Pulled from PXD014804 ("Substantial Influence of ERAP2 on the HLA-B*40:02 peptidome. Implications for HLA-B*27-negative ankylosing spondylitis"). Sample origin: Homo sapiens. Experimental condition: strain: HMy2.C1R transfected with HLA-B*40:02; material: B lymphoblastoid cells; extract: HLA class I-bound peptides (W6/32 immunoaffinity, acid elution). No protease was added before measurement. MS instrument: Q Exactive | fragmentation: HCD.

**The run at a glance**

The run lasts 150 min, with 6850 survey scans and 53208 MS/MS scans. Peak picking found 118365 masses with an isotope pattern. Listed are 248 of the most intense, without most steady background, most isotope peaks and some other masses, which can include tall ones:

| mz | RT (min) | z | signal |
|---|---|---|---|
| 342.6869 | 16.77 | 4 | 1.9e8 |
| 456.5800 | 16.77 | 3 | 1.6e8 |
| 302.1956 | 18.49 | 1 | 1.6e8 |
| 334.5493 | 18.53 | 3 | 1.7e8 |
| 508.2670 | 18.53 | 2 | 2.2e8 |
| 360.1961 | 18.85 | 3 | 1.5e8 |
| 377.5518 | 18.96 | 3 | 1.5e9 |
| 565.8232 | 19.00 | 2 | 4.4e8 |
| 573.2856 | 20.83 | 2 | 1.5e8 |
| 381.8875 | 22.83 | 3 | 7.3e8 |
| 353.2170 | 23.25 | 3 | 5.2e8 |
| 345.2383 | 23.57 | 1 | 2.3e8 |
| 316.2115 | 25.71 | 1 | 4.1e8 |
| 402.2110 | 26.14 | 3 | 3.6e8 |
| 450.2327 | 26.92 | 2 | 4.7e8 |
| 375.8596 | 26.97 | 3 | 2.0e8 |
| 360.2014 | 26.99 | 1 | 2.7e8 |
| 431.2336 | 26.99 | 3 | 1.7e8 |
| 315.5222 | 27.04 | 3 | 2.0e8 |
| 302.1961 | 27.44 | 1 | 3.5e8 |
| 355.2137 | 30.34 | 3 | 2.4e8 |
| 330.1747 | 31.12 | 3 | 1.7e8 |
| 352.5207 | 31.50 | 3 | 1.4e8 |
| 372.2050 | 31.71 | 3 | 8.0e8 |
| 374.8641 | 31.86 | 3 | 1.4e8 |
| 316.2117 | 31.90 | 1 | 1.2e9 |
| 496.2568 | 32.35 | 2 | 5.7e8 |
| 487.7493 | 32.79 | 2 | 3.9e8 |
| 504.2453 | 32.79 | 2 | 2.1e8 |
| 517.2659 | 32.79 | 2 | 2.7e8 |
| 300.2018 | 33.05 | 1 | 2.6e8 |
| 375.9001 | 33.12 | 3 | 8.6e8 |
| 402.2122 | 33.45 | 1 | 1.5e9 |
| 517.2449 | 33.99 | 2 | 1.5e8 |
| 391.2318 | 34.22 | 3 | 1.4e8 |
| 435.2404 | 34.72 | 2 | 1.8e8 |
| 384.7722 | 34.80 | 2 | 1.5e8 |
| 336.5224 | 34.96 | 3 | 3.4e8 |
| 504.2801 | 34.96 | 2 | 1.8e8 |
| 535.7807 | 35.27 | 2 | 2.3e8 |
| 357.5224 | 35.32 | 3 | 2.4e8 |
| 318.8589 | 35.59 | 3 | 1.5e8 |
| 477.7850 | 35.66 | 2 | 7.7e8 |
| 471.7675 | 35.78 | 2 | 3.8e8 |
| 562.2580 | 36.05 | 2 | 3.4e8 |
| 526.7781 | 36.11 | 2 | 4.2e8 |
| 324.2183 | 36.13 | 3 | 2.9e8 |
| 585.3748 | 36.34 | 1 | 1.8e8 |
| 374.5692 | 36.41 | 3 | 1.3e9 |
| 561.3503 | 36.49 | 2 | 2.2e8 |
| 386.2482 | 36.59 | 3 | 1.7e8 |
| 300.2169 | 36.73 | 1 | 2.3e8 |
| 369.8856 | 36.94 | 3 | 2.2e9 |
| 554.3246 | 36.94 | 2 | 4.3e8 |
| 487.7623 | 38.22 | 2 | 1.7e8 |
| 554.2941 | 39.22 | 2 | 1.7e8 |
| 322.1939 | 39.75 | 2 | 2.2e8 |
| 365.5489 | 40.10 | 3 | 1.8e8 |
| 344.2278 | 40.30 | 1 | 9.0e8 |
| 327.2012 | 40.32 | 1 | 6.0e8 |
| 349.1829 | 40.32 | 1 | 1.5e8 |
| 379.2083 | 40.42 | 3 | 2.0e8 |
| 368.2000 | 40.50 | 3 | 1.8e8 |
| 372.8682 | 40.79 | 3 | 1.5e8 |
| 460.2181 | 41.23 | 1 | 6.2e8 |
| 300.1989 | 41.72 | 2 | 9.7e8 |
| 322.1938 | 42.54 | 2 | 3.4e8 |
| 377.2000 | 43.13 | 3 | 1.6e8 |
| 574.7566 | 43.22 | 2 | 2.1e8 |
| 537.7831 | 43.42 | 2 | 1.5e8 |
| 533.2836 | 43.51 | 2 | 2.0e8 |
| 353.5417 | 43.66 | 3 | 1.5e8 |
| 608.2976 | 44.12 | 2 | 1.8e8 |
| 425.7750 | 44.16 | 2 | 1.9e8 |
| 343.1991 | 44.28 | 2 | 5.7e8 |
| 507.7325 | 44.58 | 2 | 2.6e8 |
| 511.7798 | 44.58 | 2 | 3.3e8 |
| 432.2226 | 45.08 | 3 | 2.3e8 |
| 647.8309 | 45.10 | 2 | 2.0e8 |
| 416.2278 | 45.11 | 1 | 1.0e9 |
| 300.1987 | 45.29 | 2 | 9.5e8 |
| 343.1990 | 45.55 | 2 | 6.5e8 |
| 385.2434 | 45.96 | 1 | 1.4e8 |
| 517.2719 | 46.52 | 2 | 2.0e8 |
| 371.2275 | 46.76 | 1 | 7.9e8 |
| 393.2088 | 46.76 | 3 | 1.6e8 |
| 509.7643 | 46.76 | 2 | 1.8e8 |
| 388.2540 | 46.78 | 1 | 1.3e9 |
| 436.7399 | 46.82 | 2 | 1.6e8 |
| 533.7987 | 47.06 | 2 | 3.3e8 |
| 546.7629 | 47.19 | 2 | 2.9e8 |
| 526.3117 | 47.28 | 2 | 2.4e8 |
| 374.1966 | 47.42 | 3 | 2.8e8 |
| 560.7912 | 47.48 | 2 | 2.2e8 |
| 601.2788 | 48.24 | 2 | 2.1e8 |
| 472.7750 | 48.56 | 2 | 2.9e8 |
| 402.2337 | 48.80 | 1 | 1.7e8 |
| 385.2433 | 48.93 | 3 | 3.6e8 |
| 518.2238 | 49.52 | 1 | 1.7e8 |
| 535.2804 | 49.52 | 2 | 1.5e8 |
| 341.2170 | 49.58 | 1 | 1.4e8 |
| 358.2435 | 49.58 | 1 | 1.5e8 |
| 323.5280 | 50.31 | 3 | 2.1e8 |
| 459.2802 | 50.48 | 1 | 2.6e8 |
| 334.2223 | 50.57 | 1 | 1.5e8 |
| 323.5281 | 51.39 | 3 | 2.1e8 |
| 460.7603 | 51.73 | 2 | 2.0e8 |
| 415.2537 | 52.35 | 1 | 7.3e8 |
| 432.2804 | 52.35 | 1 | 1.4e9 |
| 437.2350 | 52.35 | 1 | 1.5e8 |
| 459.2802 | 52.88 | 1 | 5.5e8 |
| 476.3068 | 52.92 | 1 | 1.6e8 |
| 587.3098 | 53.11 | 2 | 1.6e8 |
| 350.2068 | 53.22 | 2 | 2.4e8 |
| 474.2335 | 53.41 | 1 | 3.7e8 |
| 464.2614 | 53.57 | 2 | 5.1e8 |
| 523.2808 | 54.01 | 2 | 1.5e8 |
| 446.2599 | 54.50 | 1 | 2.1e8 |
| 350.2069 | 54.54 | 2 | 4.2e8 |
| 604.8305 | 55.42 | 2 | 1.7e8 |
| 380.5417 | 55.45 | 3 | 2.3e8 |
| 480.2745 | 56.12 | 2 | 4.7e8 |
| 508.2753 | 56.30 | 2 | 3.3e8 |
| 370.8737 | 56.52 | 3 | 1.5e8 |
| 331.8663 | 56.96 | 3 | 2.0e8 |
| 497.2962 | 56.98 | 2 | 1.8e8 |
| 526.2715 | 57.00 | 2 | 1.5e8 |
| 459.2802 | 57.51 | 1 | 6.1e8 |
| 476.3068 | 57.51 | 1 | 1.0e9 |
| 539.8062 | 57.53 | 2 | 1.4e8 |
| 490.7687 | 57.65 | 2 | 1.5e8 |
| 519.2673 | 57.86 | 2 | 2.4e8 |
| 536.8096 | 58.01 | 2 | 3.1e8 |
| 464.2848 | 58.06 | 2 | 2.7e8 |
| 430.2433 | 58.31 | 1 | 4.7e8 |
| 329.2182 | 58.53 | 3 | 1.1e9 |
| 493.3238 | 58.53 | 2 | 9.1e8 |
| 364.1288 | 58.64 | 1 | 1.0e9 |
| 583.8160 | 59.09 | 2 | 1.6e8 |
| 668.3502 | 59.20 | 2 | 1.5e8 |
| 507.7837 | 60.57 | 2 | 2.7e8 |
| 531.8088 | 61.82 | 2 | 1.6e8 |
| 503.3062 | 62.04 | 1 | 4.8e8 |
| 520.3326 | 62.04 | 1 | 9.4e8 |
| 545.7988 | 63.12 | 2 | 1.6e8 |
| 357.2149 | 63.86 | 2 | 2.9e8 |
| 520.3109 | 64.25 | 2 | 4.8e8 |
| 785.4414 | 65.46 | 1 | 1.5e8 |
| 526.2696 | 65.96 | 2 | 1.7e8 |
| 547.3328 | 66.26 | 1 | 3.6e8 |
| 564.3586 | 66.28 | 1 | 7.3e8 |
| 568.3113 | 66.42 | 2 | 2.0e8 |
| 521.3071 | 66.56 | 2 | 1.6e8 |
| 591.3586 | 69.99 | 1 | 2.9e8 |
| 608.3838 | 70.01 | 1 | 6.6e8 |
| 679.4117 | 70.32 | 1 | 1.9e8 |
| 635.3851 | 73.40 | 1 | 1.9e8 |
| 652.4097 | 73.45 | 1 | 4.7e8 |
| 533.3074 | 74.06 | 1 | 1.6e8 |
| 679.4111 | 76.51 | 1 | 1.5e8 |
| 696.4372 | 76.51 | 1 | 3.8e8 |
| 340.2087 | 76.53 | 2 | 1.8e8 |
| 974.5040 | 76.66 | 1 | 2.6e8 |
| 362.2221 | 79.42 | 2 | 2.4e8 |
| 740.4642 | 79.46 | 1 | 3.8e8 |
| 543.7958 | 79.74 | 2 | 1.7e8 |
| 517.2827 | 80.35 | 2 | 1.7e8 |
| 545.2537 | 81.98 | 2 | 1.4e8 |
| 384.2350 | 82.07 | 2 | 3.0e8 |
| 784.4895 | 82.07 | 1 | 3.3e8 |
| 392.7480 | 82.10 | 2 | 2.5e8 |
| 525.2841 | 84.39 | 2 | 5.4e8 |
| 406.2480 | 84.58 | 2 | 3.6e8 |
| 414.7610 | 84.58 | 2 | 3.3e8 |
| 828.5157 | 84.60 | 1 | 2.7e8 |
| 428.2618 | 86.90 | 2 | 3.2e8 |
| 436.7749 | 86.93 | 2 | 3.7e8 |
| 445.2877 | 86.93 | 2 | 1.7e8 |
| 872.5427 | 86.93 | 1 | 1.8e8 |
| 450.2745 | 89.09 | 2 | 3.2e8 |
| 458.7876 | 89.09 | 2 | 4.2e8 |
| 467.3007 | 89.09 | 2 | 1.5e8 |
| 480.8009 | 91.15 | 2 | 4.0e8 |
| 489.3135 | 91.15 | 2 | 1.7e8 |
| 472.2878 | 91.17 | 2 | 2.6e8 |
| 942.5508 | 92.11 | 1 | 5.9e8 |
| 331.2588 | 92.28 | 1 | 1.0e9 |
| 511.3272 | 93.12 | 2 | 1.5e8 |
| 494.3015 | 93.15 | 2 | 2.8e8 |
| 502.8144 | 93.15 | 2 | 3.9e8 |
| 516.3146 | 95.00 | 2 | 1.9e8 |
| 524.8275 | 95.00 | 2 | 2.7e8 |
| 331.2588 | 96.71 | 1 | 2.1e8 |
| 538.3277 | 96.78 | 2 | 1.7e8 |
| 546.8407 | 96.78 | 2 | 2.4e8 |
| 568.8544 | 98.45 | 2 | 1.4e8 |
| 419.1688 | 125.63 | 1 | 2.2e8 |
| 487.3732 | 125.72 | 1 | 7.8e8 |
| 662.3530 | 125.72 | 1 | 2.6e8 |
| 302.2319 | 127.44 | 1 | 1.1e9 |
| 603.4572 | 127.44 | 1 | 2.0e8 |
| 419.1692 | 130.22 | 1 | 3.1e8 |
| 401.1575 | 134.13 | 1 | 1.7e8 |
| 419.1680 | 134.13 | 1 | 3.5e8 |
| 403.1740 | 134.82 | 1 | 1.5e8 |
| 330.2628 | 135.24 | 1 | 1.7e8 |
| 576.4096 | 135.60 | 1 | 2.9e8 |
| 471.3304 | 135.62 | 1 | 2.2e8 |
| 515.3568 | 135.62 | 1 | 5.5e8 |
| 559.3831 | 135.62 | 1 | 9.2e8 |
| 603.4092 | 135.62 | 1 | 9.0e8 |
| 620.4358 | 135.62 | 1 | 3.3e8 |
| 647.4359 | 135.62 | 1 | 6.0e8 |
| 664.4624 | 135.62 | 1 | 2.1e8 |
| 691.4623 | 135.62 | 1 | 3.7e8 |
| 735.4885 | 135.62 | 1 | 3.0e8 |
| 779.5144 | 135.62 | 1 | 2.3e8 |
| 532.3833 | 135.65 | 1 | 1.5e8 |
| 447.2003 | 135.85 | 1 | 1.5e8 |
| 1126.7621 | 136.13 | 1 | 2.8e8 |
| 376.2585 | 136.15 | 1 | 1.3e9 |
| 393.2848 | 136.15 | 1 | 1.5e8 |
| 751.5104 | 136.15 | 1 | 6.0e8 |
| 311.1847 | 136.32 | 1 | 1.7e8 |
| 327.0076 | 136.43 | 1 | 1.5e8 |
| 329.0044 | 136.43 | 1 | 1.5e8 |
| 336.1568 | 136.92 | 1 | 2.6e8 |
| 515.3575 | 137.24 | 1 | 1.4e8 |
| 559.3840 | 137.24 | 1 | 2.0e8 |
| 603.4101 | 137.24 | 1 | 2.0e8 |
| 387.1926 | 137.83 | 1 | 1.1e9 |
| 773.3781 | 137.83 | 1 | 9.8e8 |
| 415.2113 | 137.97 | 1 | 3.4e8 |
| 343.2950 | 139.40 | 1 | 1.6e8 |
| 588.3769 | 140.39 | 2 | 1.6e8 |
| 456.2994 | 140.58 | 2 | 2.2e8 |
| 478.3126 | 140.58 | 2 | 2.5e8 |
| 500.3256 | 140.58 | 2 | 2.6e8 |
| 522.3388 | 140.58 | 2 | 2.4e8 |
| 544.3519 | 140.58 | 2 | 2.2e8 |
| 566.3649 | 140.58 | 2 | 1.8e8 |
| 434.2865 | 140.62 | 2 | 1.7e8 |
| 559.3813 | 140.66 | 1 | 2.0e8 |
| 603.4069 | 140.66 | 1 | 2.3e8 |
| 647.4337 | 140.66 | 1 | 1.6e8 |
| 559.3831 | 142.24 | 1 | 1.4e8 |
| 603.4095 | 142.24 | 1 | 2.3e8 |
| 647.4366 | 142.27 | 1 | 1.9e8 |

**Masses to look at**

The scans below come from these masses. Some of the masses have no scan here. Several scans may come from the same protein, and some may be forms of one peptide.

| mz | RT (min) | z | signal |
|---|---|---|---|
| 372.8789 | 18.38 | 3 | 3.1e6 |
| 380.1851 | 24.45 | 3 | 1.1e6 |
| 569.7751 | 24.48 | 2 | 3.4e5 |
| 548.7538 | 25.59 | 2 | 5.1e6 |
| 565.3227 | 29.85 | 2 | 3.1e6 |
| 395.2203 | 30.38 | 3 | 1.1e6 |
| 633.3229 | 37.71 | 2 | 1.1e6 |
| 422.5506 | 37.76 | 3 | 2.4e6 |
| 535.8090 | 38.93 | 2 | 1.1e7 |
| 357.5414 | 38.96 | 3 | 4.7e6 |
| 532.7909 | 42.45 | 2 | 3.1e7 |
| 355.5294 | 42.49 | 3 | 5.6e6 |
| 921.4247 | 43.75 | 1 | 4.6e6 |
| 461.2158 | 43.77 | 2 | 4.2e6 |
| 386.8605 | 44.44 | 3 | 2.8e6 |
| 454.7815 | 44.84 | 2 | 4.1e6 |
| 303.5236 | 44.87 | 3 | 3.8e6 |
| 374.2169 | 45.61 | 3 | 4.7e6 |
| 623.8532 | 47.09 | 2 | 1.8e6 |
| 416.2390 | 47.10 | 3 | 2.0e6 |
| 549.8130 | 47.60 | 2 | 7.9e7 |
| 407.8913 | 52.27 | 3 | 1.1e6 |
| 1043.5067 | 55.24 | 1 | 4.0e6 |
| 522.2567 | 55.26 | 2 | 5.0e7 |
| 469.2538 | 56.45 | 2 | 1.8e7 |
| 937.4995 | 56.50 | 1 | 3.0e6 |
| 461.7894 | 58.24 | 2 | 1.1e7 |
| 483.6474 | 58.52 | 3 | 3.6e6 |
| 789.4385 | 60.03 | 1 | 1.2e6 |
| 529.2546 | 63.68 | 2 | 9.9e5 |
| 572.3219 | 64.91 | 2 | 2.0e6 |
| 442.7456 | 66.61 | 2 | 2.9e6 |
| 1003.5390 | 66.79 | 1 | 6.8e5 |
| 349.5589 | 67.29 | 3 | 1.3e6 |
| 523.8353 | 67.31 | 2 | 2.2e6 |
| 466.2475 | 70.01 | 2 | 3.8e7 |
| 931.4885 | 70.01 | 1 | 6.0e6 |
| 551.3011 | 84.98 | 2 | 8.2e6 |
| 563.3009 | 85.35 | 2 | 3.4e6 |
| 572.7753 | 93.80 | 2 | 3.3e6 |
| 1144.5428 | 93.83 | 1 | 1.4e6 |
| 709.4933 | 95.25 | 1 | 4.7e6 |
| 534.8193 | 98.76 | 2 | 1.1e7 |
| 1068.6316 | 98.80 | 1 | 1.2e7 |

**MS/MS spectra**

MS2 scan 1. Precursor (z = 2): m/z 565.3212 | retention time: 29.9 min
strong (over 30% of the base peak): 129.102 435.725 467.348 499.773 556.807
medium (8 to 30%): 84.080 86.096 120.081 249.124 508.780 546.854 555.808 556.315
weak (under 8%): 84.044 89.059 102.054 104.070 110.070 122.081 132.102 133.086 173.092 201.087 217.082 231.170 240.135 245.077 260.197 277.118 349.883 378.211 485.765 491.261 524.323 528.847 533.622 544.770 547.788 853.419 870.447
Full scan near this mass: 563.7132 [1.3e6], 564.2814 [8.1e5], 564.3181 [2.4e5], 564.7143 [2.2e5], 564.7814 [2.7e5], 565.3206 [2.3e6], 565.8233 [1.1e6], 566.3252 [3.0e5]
Ion assignments: 84.044 = imm. E-H2O, 84.080 = imm. K-NH3, 86.096 = imm. L/I, 102.054 = imm. E, 132.102 = y(1), 173.092 = AE-CO internal, 201.087 = AE internal, 217.082 = ED-CO internal, 245.077 = ED internal, 260.197 = y(2), 378.211 = b(6)++, 435.725 = b(7)++, 491.261 = b(8)-NH3++, 499.773 = b(8)++, 556.315 = precursor-H2O++, 556.807 = precursor-NH3++, 853.419 = b(7)-NH3, 870.447 = b(7)
Assignment: RERLAEDKL
Confidence: 90%
Not ruled out: none close
From: Serine/threonine-protein kinase Nek2 (NEK2, P51955)

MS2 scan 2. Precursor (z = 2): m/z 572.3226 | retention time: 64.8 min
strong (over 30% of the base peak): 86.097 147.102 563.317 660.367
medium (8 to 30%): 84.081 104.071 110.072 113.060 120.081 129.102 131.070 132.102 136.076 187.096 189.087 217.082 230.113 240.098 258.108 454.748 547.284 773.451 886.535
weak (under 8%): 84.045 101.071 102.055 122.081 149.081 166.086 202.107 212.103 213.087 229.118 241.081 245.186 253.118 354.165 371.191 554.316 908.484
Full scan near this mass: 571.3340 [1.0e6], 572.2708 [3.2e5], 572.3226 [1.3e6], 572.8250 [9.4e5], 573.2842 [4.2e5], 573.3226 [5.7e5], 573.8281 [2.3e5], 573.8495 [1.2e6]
Ion assignments: 84.045 = imm. E-H2O, 86.097 = imm. L/I, 101.071 = a(1), 102.055 = imm. E, 132.102 = y(1), 230.113 = a(2), 240.098 = b(2)-H2O, 241.081 = b(2)-NH3, 258.108 = b(2), 354.165 = b(3)-NH3, 371.191 = b(3), 454.748 = b(8)-NH3++, 547.284 = y(5), 563.317 = precursor-H2O++, 660.367 = y(6), 773.451 = y(7), 886.535 = y(8), 908.484 = b(8)-NH3
Assignment: QEIIIRDGSL
Confidence: 99%
Not ruled out: none close
From: WD repeat and coiled-coil-containing protein (WDCP, Q9H6R7)

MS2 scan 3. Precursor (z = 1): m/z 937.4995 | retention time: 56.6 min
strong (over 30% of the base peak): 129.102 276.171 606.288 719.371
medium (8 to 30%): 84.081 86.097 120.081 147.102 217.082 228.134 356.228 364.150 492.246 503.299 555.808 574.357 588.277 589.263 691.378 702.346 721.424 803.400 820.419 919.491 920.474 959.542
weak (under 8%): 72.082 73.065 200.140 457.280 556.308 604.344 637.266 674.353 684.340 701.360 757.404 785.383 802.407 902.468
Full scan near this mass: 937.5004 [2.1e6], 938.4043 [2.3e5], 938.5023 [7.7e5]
Ion assignments: 72.082 = imm. V, 84.081 = imm. K-NH3, 86.097 = imm. L/I, 120.081 = imm. F, 200.140 = NI-CO internal, 217.082 = b(2), 228.134 = NI internal, 276.171 = FK internal, 356.228 = KNI internal, 364.150 = b(3), 457.280 = KNIT internal, 492.246 = b(4), 503.299 = FKNI internal, 574.357 = y(5), 588.277 = b(5)-H2O, 589.263 = b(5)-NH3, 606.288 = b(5), 691.378 = a(6), 701.360 = b(6)-H2O, 702.346 = b(6)-NH3, 719.371 = b(6), 721.424 = y(6), 802.407 = b(7)-H2O, 803.400 = b(7)-NH3, 820.419 = b(7), 919.491 = precursor-H2O, 920.474 = precursor-NH3
Assignment: SEFKNITV
Confidence: 99%
Not ruled out: none close
From: U5 small nuclear ribonucleoprotein 200 kDa helicase (SNRNP200, O75643)

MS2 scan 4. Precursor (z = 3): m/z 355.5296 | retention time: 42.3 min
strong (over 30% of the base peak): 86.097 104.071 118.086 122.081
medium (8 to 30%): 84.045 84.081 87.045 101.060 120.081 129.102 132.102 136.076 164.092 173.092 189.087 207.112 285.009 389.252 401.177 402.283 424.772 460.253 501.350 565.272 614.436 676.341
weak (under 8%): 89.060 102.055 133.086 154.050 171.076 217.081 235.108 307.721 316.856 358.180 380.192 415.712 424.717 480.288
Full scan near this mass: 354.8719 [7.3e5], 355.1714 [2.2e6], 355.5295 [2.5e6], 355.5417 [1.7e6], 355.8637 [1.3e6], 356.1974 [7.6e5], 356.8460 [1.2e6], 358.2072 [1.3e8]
Ion assignments: 84.045 = imm. E-H2O, 84.081 = imm. K-NH3, 102.055 = imm. E, 118.086 = y(1), 120.081 = imm. F, 380.192 = b(6)-H2O++, 401.177 = b(3), 415.712 = b(7)-H2O++, 424.717 = b(7)++, 676.341 = b(5)
Assignment: REDFKTAVV
Confidence: 90%
Not ruled out: none close
From: EF-hand calcium-binding domain-containing protein 11 (EFCAB11, Q9BUY7)

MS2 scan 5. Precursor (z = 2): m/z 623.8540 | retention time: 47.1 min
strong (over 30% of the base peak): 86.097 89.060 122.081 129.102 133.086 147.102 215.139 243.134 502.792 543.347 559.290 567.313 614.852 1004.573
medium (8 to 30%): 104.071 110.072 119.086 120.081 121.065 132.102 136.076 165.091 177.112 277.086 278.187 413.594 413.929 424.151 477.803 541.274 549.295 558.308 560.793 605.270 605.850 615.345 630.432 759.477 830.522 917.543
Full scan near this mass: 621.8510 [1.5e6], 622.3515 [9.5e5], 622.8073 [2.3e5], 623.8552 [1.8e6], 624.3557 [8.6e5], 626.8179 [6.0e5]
Ion assignments: 86.097 = imm. L/I, 132.102 = y(1), 215.139 = a(2), 243.134 = b(2), 502.792 = y(9)++, 558.308 = b(10)++, 567.313 = y(10)++, 614.852 = precursor-H2O++, 615.345 = precursor-NH3++, 630.432 = y(5), 759.477 = y(6), 917.543 = y(8), 1004.573 = y(9)
Assignment: IESSAEKRLTL
Confidence: 99%
Not ruled out: none close
From: Forkhead box protein O1 (FOXO1, Q12778)

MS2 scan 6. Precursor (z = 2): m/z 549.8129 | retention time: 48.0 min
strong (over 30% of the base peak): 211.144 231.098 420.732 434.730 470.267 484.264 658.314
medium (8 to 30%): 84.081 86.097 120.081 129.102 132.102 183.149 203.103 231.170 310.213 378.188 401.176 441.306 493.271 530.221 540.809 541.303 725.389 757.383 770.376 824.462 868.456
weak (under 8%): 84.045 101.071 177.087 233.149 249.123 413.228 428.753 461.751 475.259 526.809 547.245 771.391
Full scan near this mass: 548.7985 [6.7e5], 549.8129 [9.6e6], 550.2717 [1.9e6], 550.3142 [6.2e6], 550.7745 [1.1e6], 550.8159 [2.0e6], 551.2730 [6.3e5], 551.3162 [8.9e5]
Ion assignments: 84.045 = imm. E-H2O, 84.081 = imm. K-NH3, 86.097 = imm. L/I, 132.102 = y(1), 183.149 = PL-CO internal, 211.144 = PL internal, 231.170 = y(2), 310.213 = PLV internal, 378.188 = b(6)++, 401.176 = b(3), 434.730 = b(7)++, 441.306 = y(4), 475.259 = b(8)-H2O++, 484.264 = b(8)++, 530.221 = b(4), 540.809 = precursor-H2O++, 541.303 = precursor-NH3++, 658.314 = b(5), 868.456 = b(7)
Assignment: REDEKPLVL
Confidence: 99%
Not ruled out: none close
From: Probable N-acetyltransferase 14 (NAT14, Q8WUY8)

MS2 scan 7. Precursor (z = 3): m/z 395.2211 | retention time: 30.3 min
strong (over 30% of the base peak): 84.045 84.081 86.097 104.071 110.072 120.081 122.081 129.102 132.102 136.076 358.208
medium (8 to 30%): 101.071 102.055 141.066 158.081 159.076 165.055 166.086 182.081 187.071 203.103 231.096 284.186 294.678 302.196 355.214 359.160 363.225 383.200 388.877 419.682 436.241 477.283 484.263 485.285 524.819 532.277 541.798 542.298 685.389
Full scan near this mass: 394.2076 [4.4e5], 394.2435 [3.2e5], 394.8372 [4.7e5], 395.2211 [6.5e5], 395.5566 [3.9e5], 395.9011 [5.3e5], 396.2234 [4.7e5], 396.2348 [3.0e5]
Ion assignments: 84.045 = imm. E-H2O, 84.081 = imm. K-NH3, 86.097 = imm. L/I, 102.055 = y(1)-H2O, 110.072 = imm. H, 203.103 = a(2), 231.096 = b(2), 363.225 = y(6)++, 477.283 = y(8)++, 484.263 = y(4), 541.798 = y(9)++
Assignment: TEIDLKAHRT
Confidence: 90%
Not ruled out: none close
From: E3 ubiquitin-protein ligase ZNF598 (ZNF598, Q86UK7)

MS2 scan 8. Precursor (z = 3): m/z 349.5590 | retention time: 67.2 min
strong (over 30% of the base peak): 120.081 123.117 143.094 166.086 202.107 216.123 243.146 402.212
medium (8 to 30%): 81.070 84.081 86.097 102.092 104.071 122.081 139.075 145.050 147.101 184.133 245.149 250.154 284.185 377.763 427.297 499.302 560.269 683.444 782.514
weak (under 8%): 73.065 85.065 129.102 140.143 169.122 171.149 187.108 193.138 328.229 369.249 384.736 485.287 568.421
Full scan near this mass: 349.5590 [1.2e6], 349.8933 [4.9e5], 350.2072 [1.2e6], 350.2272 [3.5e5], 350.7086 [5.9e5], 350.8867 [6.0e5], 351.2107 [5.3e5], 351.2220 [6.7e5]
Ion assignments: 84.081 = imm. K-NH3, 86.097 = imm. L/I, 120.081 = imm. F, 166.086 = y(1), 187.108 = a(2), 683.444 = b(6), 782.514 = b(7)
Assignment: VDKKLVVVF
Confidence: 90%
Not ruled out: none close
From: NmrA-like family domain-containing protein 1 (NMRAL1, Q9HBL8)

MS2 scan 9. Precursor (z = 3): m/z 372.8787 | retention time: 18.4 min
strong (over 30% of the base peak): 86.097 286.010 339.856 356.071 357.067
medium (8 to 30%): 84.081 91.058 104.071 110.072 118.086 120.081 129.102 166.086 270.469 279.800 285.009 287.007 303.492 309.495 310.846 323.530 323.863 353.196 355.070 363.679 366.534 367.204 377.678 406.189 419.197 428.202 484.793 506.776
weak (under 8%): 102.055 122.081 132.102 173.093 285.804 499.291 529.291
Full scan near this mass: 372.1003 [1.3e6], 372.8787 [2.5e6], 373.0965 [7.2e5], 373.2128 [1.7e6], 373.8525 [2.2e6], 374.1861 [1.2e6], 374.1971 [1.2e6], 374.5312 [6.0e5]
Ion assignments: 86.097 = imm. L/I, 102.055 = imm. E, 118.086 = y(1), 367.204 = precursor-NH3+++
Assignment: RERGSGIRSV
Confidence: 60%
Not ruled out: something else 40%
From: DDB1- and CUL4-associated factor 12 (DCAF12, Q5T6F0), if the peptide is right

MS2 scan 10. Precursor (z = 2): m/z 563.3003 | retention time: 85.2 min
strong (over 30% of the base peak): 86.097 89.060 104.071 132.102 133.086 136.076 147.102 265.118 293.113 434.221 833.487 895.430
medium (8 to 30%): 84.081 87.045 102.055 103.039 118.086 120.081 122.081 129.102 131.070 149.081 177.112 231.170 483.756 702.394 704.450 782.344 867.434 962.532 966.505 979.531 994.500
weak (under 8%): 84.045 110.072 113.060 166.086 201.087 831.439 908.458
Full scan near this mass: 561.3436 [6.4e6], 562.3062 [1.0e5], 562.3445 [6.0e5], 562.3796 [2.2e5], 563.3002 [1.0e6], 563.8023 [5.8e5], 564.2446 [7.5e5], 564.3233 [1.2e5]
Ion assignments: 84.045 = imm. E-H2O, 86.097 = imm. L/I, 102.055 = imm. E, 120.081 = imm. F, 132.102 = y(1), 136.076 = imm. Y, 231.170 = y(2), 265.118 = a(2), 293.113 = b(2), 704.450 = y(6), 782.344 = b(6), 833.487 = y(7), 867.434 = a(7), 895.430 = b(7), 962.532 = y(8), 966.505 = a(8), 994.500 = b(8)
Assignment: YEEFRGIVL
Confidence: 99%
Not ruled out: none close
From: Dynein axonemal assembly factor 19 (DNAAF19, Q8IW40)

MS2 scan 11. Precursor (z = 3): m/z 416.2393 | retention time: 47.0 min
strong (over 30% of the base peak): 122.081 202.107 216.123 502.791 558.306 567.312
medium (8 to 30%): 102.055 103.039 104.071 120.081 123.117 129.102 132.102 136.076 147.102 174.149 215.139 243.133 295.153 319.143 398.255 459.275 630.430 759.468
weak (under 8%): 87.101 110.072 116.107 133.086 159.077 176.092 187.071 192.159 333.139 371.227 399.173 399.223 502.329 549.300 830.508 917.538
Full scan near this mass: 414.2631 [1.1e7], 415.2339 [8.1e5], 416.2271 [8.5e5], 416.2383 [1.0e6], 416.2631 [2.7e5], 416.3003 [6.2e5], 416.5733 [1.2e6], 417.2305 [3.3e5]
Same neutral mass as scan 5, at another charge and at about the same time. Shared peaks include scan 5's b(2), b(10)++, y(1), y(5), y(6), y(8), y(9)++ and y(10)++.
Ion assignments: 102.055 = imm. E, 132.102 = y(1), 215.139 = a(2), 243.133 = b(2), 459.275 = y(8)++, 502.791 = y(9)++, 549.300 = b(10)-H2O++, 558.306 = b(10)++, 567.312 = y(10)++, 630.430 = y(5), 759.468 = y(6), 830.508 = y(7), 917.538 = y(8)
Assignment: IESSAEKRLTL
Confidence: 99%
Not ruled out: none close
From: Forkhead box protein O1 (FOXO1, Q12778)

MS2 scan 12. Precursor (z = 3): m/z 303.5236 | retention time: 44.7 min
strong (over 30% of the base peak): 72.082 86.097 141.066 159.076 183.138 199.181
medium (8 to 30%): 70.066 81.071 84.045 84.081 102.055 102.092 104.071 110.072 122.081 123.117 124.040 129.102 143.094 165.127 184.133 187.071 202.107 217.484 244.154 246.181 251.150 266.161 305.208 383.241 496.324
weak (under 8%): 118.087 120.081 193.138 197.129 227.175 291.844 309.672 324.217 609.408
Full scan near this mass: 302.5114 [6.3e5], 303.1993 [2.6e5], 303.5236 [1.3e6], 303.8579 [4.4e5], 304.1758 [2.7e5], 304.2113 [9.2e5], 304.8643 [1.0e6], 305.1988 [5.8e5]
Ion assignments: 72.082 = imm. V, 84.045 = imm. E-H2O, 84.081 = imm. K-NH3, 86.097 = imm. L/I, 102.055 = imm. E, 110.072 = imm. H, 118.087 = y(1), 159.076 = a(2), 187.071 = b(2), 246.181 = y(2), 305.208 = y(5)++, 383.241 = y(3), 496.324 = y(4), 609.408 = y(5)
Assignment: GELILHKV
Confidence: 99%
Not ruled out: none close
From: FAST kinase domain-containing protein 5, mitochondrial (FASTKD5, Q7L8L6)

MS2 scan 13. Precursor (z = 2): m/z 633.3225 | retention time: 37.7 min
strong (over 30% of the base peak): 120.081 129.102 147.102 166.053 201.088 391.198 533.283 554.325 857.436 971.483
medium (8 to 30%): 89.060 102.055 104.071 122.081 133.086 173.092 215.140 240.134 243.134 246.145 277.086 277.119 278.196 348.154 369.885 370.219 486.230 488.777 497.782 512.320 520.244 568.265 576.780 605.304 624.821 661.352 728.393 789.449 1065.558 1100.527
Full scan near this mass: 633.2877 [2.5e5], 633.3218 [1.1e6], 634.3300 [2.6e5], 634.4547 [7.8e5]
Ion assignments: 102.055 = imm. E, 120.081 = imm. F, 173.092 = a(2), 201.088 = b(2), 246.145 = y(2), 348.154 = b(3), 533.283 = y(9)++, 661.352 = y(6), 789.449 = y(7), 1065.558 = y(9)
Assignment: AEFEKSAKENL
Confidence: 99%
Not ruled out: none close
From: HMG box transcription factor BBX (BBX, Q8WY36)

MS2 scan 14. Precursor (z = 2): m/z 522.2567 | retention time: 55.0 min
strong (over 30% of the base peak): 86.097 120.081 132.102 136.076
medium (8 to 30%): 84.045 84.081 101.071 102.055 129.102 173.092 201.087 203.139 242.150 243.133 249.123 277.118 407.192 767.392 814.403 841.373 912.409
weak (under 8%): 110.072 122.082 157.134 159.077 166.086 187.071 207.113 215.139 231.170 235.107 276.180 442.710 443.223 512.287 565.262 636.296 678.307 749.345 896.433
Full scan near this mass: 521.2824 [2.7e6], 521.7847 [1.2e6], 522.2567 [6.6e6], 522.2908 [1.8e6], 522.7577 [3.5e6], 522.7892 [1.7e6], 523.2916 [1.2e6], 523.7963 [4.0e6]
Ion assignments: 84.045 = imm. E-H2O, 84.081 = imm. K-NH3, 86.097 = imm. L/I, 102.055 = imm. E, 120.081 = imm. F, 132.102 = y(1), 136.076 = imm. Y, 159.077 = SA internal, 203.139 = y(2), 207.113 = AY-CO internal, 235.107 = AY internal, 249.123 = a(2), 277.118 = b(2), 678.307 = b(6), 767.392 = y(7), 841.373 = b(7), 896.433 = y(8), 912.409 = b(8)
Assignment: FEDKSAYAL
Confidence: 99%
Not ruled out: none close
From: Inosine triphosphate pyrophosphatase (ITPA, Q9BY32)

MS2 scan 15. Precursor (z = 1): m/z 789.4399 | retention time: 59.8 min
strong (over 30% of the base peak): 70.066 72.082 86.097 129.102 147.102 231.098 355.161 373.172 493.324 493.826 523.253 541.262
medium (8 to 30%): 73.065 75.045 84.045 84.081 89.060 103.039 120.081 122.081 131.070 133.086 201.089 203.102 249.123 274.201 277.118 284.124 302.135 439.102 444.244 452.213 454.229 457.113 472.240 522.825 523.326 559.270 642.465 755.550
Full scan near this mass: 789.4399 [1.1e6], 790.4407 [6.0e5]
Ion assignments: 72.082 = imm. V, 84.045 = imm. E-H2O, 86.097 = imm. L/I, 201.089 = b(2), 302.135 = b(3), 355.161 = b(4)-H2O, 373.172 = b(4), 444.244 = a(5), 454.229 = b(5)-H2O, 472.240 = b(5), 541.262 = b(6)-H2O, 559.270 = b(6)
Assignment: AETAVSVI
Confidence: 90%
Not ruled out: none close
From: Disks large-associated protein 5 (DLGAP5, Q15398)

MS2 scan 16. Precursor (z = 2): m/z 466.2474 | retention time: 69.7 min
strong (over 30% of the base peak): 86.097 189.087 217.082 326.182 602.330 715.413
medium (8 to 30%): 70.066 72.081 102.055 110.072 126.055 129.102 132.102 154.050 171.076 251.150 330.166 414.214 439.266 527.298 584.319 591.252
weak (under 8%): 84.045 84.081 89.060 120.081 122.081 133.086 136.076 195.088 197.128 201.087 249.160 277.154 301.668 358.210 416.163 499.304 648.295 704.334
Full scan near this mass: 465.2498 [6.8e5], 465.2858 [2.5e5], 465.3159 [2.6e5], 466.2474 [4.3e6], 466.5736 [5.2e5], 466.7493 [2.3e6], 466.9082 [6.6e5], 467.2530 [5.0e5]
Ion assignments: 84.045 = imm. E-H2O, 86.097 = imm. L/I, 102.055 = imm. E, 110.072 = imm. H, 132.102 = y(1), 136.076 = imm. Y, 189.087 = a(2), 195.088 = HG internal, 217.082 = b(2), 249.160 = IY-CO internal, 251.150 = IH internal, 277.154 = IY internal, 301.668 = y(5)++, 326.182 = y(3), 330.166 = b(3), 358.210 = y(6)++, 414.214 = YIH internal, 439.266 = y(4), 527.298 = IYIH internal, 602.330 = y(5), 715.413 = y(6)
Assignment: SEIYIHGL
Confidence: 99%
Not ruled out: none close
From: Ribonuclease P protein subunit p20 (POP7, O75817)

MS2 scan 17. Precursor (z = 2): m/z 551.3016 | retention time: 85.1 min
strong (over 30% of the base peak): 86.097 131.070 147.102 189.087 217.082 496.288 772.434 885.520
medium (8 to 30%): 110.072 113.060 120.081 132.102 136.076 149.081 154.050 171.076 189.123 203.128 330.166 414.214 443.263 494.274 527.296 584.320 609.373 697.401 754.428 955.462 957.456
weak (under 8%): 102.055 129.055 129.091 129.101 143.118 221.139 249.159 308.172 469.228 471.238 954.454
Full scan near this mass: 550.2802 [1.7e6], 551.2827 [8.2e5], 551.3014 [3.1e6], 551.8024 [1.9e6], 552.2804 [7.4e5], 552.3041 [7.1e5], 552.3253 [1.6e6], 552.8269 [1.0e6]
Against scan 16, this peptide measures about 170.11 Da heavier. Recurring here: that scan's b(2), b(3) and y(1). Shifted by that mass, divided by the ion's charge: that scan's y(3) to 496.288 (y(5) here), y(4) to 609.373 (y(6) here), y(5) to 772.434 (y(7) here), y(6) to 885.520 (y(8) here), y(6)++ to 443.263 (y(8)++ here).
Ion assignments: 86.097 = imm. L/I, 102.055 = imm. E, 110.072 = imm. H, 132.102 = y(1), 136.076 = imm. Y, 189.087 = a(2), 189.123 = y(2), 217.082 = b(2), 308.172 = IHG internal, 330.166 = b(3), 414.214 = YIH internal, 443.263 = y(8)++, 471.238 = YIHG internal, 496.288 = y(5), 527.296 = IYIH internal, 609.373 = y(6), 772.434 = y(7), 885.520 = y(8)
Assignment: SEIYIHGLGL
Confidence: 99%
Not ruled out: none close
From: Ribonuclease P protein subunit p20 (POP7, O75817)

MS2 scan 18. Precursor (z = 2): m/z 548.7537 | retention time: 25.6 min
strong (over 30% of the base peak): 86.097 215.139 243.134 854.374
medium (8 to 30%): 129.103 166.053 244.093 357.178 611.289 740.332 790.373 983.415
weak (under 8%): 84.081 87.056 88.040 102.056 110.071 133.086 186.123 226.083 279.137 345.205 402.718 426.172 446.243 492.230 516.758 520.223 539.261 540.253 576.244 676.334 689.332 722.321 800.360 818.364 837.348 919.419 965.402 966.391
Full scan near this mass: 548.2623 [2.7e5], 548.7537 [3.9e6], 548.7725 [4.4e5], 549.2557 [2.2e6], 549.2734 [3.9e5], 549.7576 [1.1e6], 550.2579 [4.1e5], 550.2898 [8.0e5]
Ion assignments: 86.097 = imm. L/I, 87.056 = a(1), 102.056 = imm. E, 215.139 = y(2)-CH4SO, 226.083 = b(2)-H2O, 244.093 = b(2), 279.137 = y(2), 357.178 = b(3), 516.758 = precursor-CH4SO++, 540.253 = y(4), 611.289 = y(5), 676.334 = y(6)-CH4SO, 722.321 = y(6)-H2O, 740.332 = y(6), 790.373 = a(7), 800.360 = b(7)-H2O, 818.364 = b(7), 965.402 = b(8)
Assignment: NELEAFNM[+15.9949]L
Confidence: 99%
Not ruled out: none close
From: Probable methyltransferase-like protein 25 (METTL25, Q8N6Q8)

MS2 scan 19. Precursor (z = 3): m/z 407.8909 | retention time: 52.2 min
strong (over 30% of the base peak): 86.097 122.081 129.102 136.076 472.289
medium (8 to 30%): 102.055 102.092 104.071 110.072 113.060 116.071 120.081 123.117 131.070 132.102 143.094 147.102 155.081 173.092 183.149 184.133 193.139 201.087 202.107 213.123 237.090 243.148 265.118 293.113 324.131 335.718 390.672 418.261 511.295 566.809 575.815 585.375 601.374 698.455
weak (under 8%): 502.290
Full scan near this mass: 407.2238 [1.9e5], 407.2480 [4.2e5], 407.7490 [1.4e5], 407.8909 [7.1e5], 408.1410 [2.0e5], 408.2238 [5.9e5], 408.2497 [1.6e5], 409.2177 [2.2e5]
Ion assignments: 86.097 = imm. L/I, 102.055 = imm. E, 110.072 = imm. H, 132.102 = y(1), 173.092 = a(2), 201.087 = b(2), 324.131 = EGH internal, 418.261 = y(7)++, 472.289 = y(4), 502.290 = y(9)-H2O++, 511.295 = y(9)++, 566.809 = y(10)-H2O++, 575.815 = y(10)++, 585.375 = y(5), 698.455 = y(6)
Assignment: AEEGHIIPRSL
Confidence: 99%
Not ruled out: none close
From: Tyrosyl-DNA phosphodiesterase 2 (TDP2, O95551)

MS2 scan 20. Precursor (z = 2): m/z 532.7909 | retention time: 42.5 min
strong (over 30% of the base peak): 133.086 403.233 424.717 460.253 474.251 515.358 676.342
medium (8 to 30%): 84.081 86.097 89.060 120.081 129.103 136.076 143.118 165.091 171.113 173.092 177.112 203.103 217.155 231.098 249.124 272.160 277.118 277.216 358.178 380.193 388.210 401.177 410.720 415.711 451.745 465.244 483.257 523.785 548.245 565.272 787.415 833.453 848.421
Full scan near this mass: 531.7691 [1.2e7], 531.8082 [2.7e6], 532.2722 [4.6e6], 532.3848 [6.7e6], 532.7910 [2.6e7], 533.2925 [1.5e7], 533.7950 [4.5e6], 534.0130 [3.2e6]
Same neutral mass as scan 4, in a different charge state and at about the same time. The peaks in common include that scan's b(3), b(5) and b(7)++.
Ion assignments: 84.081 = imm. K-NH3, 120.081 = imm. F, 217.155 = y(2), 272.160 = TAV internal, 380.193 = b(6)-H2O++, 401.177 = b(3), 415.711 = b(7)-H2O++, 424.717 = b(7)++, 465.244 = b(8)-H2O++, 474.251 = b(8)++, 523.785 = precursor-H2O++, 548.245 = b(4), 676.342 = b(5), 848.421 = b(7)
Assignment: REDFKTAVV
Confidence: 99%
Not ruled out: none close
From: EF-hand calcium-binding domain-containing protein 11 (EFCAB11, Q9BUY7)

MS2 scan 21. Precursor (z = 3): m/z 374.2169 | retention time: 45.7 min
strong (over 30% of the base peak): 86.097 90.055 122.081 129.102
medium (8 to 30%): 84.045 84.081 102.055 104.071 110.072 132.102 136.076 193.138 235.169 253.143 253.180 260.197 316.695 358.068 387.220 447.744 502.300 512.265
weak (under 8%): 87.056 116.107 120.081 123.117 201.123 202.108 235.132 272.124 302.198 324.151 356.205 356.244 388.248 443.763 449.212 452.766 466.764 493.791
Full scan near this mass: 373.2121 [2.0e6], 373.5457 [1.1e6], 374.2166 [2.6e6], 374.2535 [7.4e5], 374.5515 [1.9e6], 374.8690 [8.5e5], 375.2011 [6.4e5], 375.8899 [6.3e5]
Ion assignments: 84.045 = imm. E-H2O, 84.081 = imm. K-NH3, 86.097 = imm. L/I, 90.055 = y(1), 102.055 = imm. E, 136.076 = imm. Y, 449.212 = b(3), 466.764 = b(7)++
Assignment: YERKLIEVA
Confidence: 90%
Not ruled out: none close
From: Sorting nexin-29 (SNX29, Q8TEQ0)

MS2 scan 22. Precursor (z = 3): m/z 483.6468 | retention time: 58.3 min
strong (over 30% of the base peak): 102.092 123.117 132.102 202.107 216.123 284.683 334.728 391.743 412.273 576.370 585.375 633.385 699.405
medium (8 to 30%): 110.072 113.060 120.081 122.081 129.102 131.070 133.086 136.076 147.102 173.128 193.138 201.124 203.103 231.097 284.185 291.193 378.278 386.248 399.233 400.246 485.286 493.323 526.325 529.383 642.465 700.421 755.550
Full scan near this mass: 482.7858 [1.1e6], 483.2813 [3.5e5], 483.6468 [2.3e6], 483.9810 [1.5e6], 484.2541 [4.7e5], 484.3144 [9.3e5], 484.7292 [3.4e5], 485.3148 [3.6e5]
Ion assignments: none
Assignment: no confident match

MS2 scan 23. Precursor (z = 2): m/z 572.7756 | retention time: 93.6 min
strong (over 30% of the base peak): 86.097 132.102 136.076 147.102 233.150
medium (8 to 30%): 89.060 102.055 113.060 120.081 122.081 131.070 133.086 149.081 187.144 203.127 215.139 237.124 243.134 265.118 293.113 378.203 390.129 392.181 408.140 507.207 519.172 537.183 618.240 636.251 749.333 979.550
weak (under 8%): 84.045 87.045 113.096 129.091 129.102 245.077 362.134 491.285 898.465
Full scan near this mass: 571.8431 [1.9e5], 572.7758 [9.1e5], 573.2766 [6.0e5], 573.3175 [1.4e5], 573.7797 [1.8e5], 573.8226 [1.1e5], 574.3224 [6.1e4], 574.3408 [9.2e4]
Ion assignments: 84.045 = imm. E-H2O, 86.097 = imm. L/I, 102.055 = a(1), 132.102 = y(1), 136.076 = imm. Y, 215.139 = y(2)-H2O, 233.150 = y(2), 237.124 = YT-CO internal, 245.077 = b(2), 265.118 = YT internal, 293.113 = YE internal, 378.203 = y(3)-H2O, 390.129 = b(3)-H2O, 392.181 = YEV internal, 408.140 = b(3), 491.285 = y(4)-H2O, 507.207 = DYEV internal, 519.172 = b(4)-H2O, 537.183 = b(4), 618.240 = b(5)-H2O, 636.251 = b(5), 749.333 = b(6)
Assignment: EDYEVLYTI
Confidence: 99%
Not ruled out: none close
From: Serine/threonine-protein kinase Nek2 (NEK2, P51955)

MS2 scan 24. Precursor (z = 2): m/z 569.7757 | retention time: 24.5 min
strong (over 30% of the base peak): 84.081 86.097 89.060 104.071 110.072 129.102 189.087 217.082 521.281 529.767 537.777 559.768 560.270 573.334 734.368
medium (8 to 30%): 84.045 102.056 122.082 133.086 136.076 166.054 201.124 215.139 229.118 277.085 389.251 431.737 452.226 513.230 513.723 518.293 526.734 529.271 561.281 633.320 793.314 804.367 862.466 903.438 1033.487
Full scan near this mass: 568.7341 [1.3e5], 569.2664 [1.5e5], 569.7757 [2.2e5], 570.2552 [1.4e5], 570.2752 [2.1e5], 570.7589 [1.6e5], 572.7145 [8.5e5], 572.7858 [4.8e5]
Ion assignments: 84.045 = imm. E-H2O, 84.081 = imm. K-NH3, 86.097 = imm. L/I, 102.056 = imm. E, 277.085 = b(2), 389.251 = y(3), 431.737 = y(7)++, 518.293 = y(4), 537.777 = precursor-CH4SO++, 633.320 = y(5), 734.368 = y(6), 862.466 = y(7)
Assignment: M[+15.9949]EKTDETRL
Confidence: 99%
Not ruled out: none close
From: HMG box transcription factor BBX (BBX, Q8WY36)

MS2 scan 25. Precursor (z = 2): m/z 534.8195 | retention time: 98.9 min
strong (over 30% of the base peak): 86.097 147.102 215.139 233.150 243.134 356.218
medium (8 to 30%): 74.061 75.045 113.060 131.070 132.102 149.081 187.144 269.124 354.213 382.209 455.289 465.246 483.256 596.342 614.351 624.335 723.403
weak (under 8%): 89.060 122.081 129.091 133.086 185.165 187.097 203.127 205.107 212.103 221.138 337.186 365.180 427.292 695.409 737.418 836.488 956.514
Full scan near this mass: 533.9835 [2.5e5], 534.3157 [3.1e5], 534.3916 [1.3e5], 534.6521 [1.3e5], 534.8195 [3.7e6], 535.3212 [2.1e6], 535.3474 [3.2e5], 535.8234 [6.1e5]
Ion assignments: 74.061 = imm. T, 86.097 = imm. L/I, 132.102 = y(1), 212.103 = PN internal, 215.139 = a(2), 233.150 = y(2), 243.134 = b(2), 269.124 = PNG internal, 356.218 = b(3), 382.209 = PNGI internal, 427.292 = a(4), 455.289 = b(4), 483.256 = PNGIT internal, 596.342 = y(6)-H2O, 614.351 = y(6), 695.409 = y(7)-H2O, 723.403 = b(7), 836.488 = b(8)
Assignment: LEIVPNGITL
Confidence: 99%
Not ruled out: none close
From: Heterogeneous nuclear ribonucleoprotein H (HNRNPH1, P31943) (or a close relative)

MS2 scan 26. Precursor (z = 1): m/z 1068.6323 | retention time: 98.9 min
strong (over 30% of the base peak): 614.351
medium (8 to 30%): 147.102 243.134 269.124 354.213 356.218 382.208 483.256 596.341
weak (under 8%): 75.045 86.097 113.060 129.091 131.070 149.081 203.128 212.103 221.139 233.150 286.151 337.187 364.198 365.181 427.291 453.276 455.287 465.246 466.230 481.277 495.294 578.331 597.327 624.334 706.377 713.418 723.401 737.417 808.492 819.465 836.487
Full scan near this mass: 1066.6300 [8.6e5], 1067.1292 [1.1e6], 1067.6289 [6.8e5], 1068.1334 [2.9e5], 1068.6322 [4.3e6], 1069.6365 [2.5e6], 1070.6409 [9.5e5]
Same neutral mass as scan 25, in a different charge state and at about the same time. Shared peaks include that scan's b(2), b(3), b(4), b(7), b(8), y(2) and y(6).
Ion assignments: 86.097 = imm. L/I, 212.103 = PN internal, 233.150 = y(2), 243.134 = b(2), 269.124 = PNG internal, 356.218 = b(3), 382.208 = PNGI internal, 427.291 = a(4), 455.287 = b(4), 483.256 = PNGIT internal, 596.341 = y(6)-H2O, 597.327 = y(6)-NH3, 614.351 = y(6), 706.377 = b(7)-NH3, 713.418 = y(7), 723.401 = b(7), 808.492 = y(8)-H2O, 819.465 = b(8)-NH3, 836.487 = b(8)
Assignment: LEIVPNGITL
Confidence: 99%
Not ruled out: none close
From: Heterogeneous nuclear ribonucleoprotein H (HNRNPH1, P31943) (or a close relative)

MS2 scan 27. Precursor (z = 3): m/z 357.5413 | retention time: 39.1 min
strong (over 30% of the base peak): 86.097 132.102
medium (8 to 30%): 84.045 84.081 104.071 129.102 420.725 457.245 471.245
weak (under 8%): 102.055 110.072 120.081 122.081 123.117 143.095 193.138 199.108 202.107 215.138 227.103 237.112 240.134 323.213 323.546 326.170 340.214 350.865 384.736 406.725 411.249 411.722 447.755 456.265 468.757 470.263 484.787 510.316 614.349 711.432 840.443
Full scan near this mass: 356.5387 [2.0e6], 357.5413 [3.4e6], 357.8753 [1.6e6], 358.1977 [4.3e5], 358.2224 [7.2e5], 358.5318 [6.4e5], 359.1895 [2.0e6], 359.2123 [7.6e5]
Ion assignments: 84.045 = imm. E-H2O, 84.081 = imm. K-NH3, 86.097 = imm. L/I, 102.055 = imm. E, 132.102 = y(1), 199.108 = EP-CO internal, 227.103 = EP internal, 240.134 = b(2)-H2O, 326.170 = VEP internal, 411.722 = b(7)-H2O++, 420.725 = b(7)++, 470.263 = b(8)++, 614.349 = b(5), 840.443 = b(7)
Assignment: KEKVEPEVL
Confidence: 90%
Not ruled out: none close
From: Lysine-specific demethylase 5A (KDM5A, P29375)

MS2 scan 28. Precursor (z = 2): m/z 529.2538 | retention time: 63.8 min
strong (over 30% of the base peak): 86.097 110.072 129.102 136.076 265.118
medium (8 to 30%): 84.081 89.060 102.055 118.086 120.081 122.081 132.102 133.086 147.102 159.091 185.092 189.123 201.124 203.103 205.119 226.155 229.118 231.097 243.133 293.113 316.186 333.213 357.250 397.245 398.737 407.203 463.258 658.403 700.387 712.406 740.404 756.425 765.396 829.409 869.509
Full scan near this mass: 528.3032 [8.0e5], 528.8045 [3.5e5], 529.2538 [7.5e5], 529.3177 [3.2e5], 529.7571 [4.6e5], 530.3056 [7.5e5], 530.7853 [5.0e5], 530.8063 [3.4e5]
Ion assignments: 84.081 = imm. K-NH3, 102.055 = imm. E, 118.086 = y(1), 136.076 = imm. Y, 159.091 = imm. W, 205.119 = y(2), 265.118 = a(2), 293.113 = b(2), 316.186 = y(3)-NH3, 333.213 = y(3), 765.396 = y(6)
Assignment: YEWM[+15.9949]VKSV
Confidence: 98%
Not ruled out: none close
From: Forkhead box protein O1 (FOXO1, Q12778)

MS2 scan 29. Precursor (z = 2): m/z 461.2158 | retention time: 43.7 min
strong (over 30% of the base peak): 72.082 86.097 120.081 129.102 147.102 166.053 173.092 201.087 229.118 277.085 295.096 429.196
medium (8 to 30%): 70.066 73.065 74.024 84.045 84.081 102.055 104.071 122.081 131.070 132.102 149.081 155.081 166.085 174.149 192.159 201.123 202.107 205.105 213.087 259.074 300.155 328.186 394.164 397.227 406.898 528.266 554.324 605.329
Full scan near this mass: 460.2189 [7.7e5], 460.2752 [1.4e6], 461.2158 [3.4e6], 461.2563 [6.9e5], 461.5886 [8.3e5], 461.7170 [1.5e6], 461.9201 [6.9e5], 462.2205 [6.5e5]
Ion assignments: 72.082 = imm. V, 84.045 = imm. E-H2O, 102.055 = imm. E, 166.053 = y(1), 173.092 = a(2), 201.087 = b(2), 201.123 = EV-CO internal, 229.118 = EV internal, 277.085 = y(2)-H2O, 295.096 = y(2), 300.155 = b(3), 328.186 = VEV internal, 394.164 = y(3), 429.196 = b(4), 528.266 = b(5)
Assignment: AEVEVVEM[+15.9949]
Confidence: 98%
Not ruled out: none close
From: Solute carrier family 12 member 6 (SLC12A6, Q9UHW9) (or a close relative)

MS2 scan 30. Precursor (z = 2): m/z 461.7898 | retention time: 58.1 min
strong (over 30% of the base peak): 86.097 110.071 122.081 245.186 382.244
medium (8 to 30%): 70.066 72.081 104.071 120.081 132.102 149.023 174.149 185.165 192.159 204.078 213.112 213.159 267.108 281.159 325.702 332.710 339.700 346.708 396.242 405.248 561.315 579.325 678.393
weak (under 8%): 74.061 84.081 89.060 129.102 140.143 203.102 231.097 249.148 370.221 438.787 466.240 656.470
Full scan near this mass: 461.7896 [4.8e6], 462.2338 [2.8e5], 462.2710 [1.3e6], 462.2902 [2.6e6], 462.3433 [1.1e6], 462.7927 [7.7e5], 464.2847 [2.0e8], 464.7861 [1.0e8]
Ion assignments: 72.081 = imm. V, 84.081 = imm. K-NH3, 86.097 = imm. L/I, 110.071 = imm. H, 132.102 = y(1), 185.165 = LV-CO internal, 213.159 = LV internal, 245.186 = y(2), 267.108 = b(2), 281.159 = b(5)-H2O++, 339.700 = b(6)++, 396.242 = b(7)++, 466.240 = b(4), 561.315 = b(5)-H2O, 579.325 = b(5), 656.470 = y(6), 678.393 = b(6)
Assignment: HEAKLVLL
Confidence: 99%
Not ruled out: none close
From: Solute carrier family 12 member 6 (SLC12A6, Q9UHW9)

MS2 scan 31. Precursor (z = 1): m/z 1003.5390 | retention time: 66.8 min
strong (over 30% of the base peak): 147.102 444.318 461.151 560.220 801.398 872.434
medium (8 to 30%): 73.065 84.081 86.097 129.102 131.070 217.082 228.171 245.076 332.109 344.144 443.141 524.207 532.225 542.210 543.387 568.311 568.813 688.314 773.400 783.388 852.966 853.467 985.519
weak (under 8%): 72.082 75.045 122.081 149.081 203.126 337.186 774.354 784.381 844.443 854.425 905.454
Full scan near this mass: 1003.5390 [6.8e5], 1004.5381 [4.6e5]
Ion assignments: 72.082 = imm. V, 84.081 = imm. K-NH3, 86.097 = imm. L/I, 217.082 = b(2), 228.171 = VK internal, 245.076 = ED internal, 332.109 = b(3), 344.144 = DEV internal, 443.141 = b(4)-H2O, 444.318 = y(4), 461.151 = b(4), 532.225 = a(5), 542.210 = b(5)-H2O, 543.387 = y(5), 560.220 = b(5), 688.314 = b(6), 773.400 = a(7), 783.388 = b(7)-H2O, 801.398 = b(7), 844.443 = a(8), 854.425 = b(8)-H2O, 872.434 = b(8), 985.519 = precursor-H2O
Assignment: SEDEVKLAL
Confidence: 90%
Not ruled out: none close
From: Heterogeneous nuclear ribonucleoprotein H (HNRNPH1, P31943)

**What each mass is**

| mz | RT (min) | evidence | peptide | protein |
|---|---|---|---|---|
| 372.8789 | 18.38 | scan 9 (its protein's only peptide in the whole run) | RERGSGIRSV (uncertain) | DCAF12, if the peptide is right (rests on one peptide) |
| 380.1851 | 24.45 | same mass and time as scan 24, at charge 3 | M[+15.9949]EKTDETRL | BBX |
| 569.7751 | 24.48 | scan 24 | M[+15.9949]EKTDETRL | BBX |
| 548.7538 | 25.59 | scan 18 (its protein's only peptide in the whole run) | NELEAFNM[+15.9949]L | METTL25 (rests on one peptide) |
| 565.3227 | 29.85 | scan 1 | RERLAEDKL | NEK2 |
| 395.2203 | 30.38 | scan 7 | TEIDLKAHRT | ZNF598 |
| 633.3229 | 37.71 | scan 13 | AEFEKSAKENL | BBX |
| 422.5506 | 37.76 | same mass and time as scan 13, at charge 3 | AEFEKSAKENL | BBX |
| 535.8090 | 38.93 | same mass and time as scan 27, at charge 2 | KEKVEPEVL | KDM5A |
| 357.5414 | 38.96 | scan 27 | KEKVEPEVL | KDM5A |
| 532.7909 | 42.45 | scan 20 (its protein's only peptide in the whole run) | REDFKTAVV | EFCAB11 (rests on one peptide) |
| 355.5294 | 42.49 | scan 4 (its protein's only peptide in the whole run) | REDFKTAVV | EFCAB11 (rests on one peptide) |
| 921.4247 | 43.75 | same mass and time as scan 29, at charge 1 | AEVEVVEM[+15.9949] | SLC12A6 (or a close relative) |
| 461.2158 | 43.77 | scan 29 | AEVEVVEM[+15.9949] | SLC12A6 (or a close relative) |
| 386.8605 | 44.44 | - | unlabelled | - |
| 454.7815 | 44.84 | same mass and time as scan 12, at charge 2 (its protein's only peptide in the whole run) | GELILHKV | FASTKD5 (rests on one peptide) |
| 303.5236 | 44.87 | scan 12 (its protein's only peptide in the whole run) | GELILHKV | FASTKD5 (rests on one peptide) |
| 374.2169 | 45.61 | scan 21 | YERKLIEVA | SNX29 |
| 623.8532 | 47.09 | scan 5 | IESSAEKRLTL | FOXO1 |
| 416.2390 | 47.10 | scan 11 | IESSAEKRLTL | FOXO1 |
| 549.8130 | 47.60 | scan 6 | REDEKPLVL | NAT14 |
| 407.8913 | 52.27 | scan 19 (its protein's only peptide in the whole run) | AEEGHIIPRSL | TDP2 (rests on one peptide) |
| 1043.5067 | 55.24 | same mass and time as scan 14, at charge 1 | FEDKSAYAL | ITPA |
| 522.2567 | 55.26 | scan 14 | FEDKSAYAL | ITPA |
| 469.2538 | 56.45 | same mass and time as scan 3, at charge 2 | SEFKNITV | SNRNP200 |
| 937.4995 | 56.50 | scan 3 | SEFKNITV | SNRNP200 |
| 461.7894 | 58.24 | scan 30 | HEAKLVLL | SLC12A6 |
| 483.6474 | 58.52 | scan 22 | unlabelled | - |
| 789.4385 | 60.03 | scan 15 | AETAVSVI | DLGAP5 |
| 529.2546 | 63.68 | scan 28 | YEWM[+15.9949]VKSV | FOXO1 |
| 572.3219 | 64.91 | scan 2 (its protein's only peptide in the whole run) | QEIIIRDGSL | WDCP (rests on one peptide) |
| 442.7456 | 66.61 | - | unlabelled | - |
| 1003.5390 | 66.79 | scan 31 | SEDEVKLAL | HNRNPH1 |
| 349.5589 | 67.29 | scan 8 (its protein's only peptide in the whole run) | VDKKLVVVF | NMRAL1 (rests on one peptide) |
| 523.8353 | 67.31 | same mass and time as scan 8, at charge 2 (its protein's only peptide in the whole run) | VDKKLVVVF | NMRAL1 (rests on one peptide) |
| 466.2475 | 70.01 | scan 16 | SEIYIHGL | POP7 |
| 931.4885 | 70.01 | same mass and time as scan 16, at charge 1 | SEIYIHGL | POP7 |
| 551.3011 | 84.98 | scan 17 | SEIYIHGLGL | POP7 |
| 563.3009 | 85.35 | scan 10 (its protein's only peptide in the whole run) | YEEFRGIVL | DNAAF19 (rests on one peptide) |
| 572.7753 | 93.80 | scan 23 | EDYEVLYTI | NEK2 |
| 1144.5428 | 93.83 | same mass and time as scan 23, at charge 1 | EDYEVLYTI | NEK2 |
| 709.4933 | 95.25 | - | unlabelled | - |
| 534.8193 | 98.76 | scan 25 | LEIVPNGITL | HNRNPH1 (or a close relative) |
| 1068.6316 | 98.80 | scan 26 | LEIVPNGITL | HNRNPH1 (or a close relative) |

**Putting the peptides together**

- Scans 1 and 23: 2 peptides of Serine/threonine-protein kinase Nek2 (NEK2, P51955). These scans cover residues 6-14 and 337-345 of its 445 residues.
- Scans 5, 11 and 28: 2 peptides of Forkhead box protein O1 (FOXO1, Q12778). These scans cover residues 173-183 and 187-194 of its 655 residues.
- Scans 13 and 24: 2 peptides of HMG box transcription factor BBX (BBX, Q8WY36). These scans cover residues 342-350 and 354-364 of its 941 residues.
- Scans 16 and 17: 2 peptides of Ribonuclease P protein subunit p20 (POP7, O75817). These scans cover residues 67-76 of its 140 residues.
- Scans 25, 26 and 31: 2 peptides of Heterogeneous nuclear ribonucleoprotein H (HNRNPH1, P31943). These scans cover residues 63-71 and 134-143 of its 449 residues. 1 of the peptides could also come from a close relative.
- Scans 29 and 30: 2 peptides of Solute carrier family 12 member 6 (SLC12A6, Q9UHW9). These scans cover residues 971-978 and 1099-1106 of its 1150 residues. 1 of the peptides could also come from a close relative.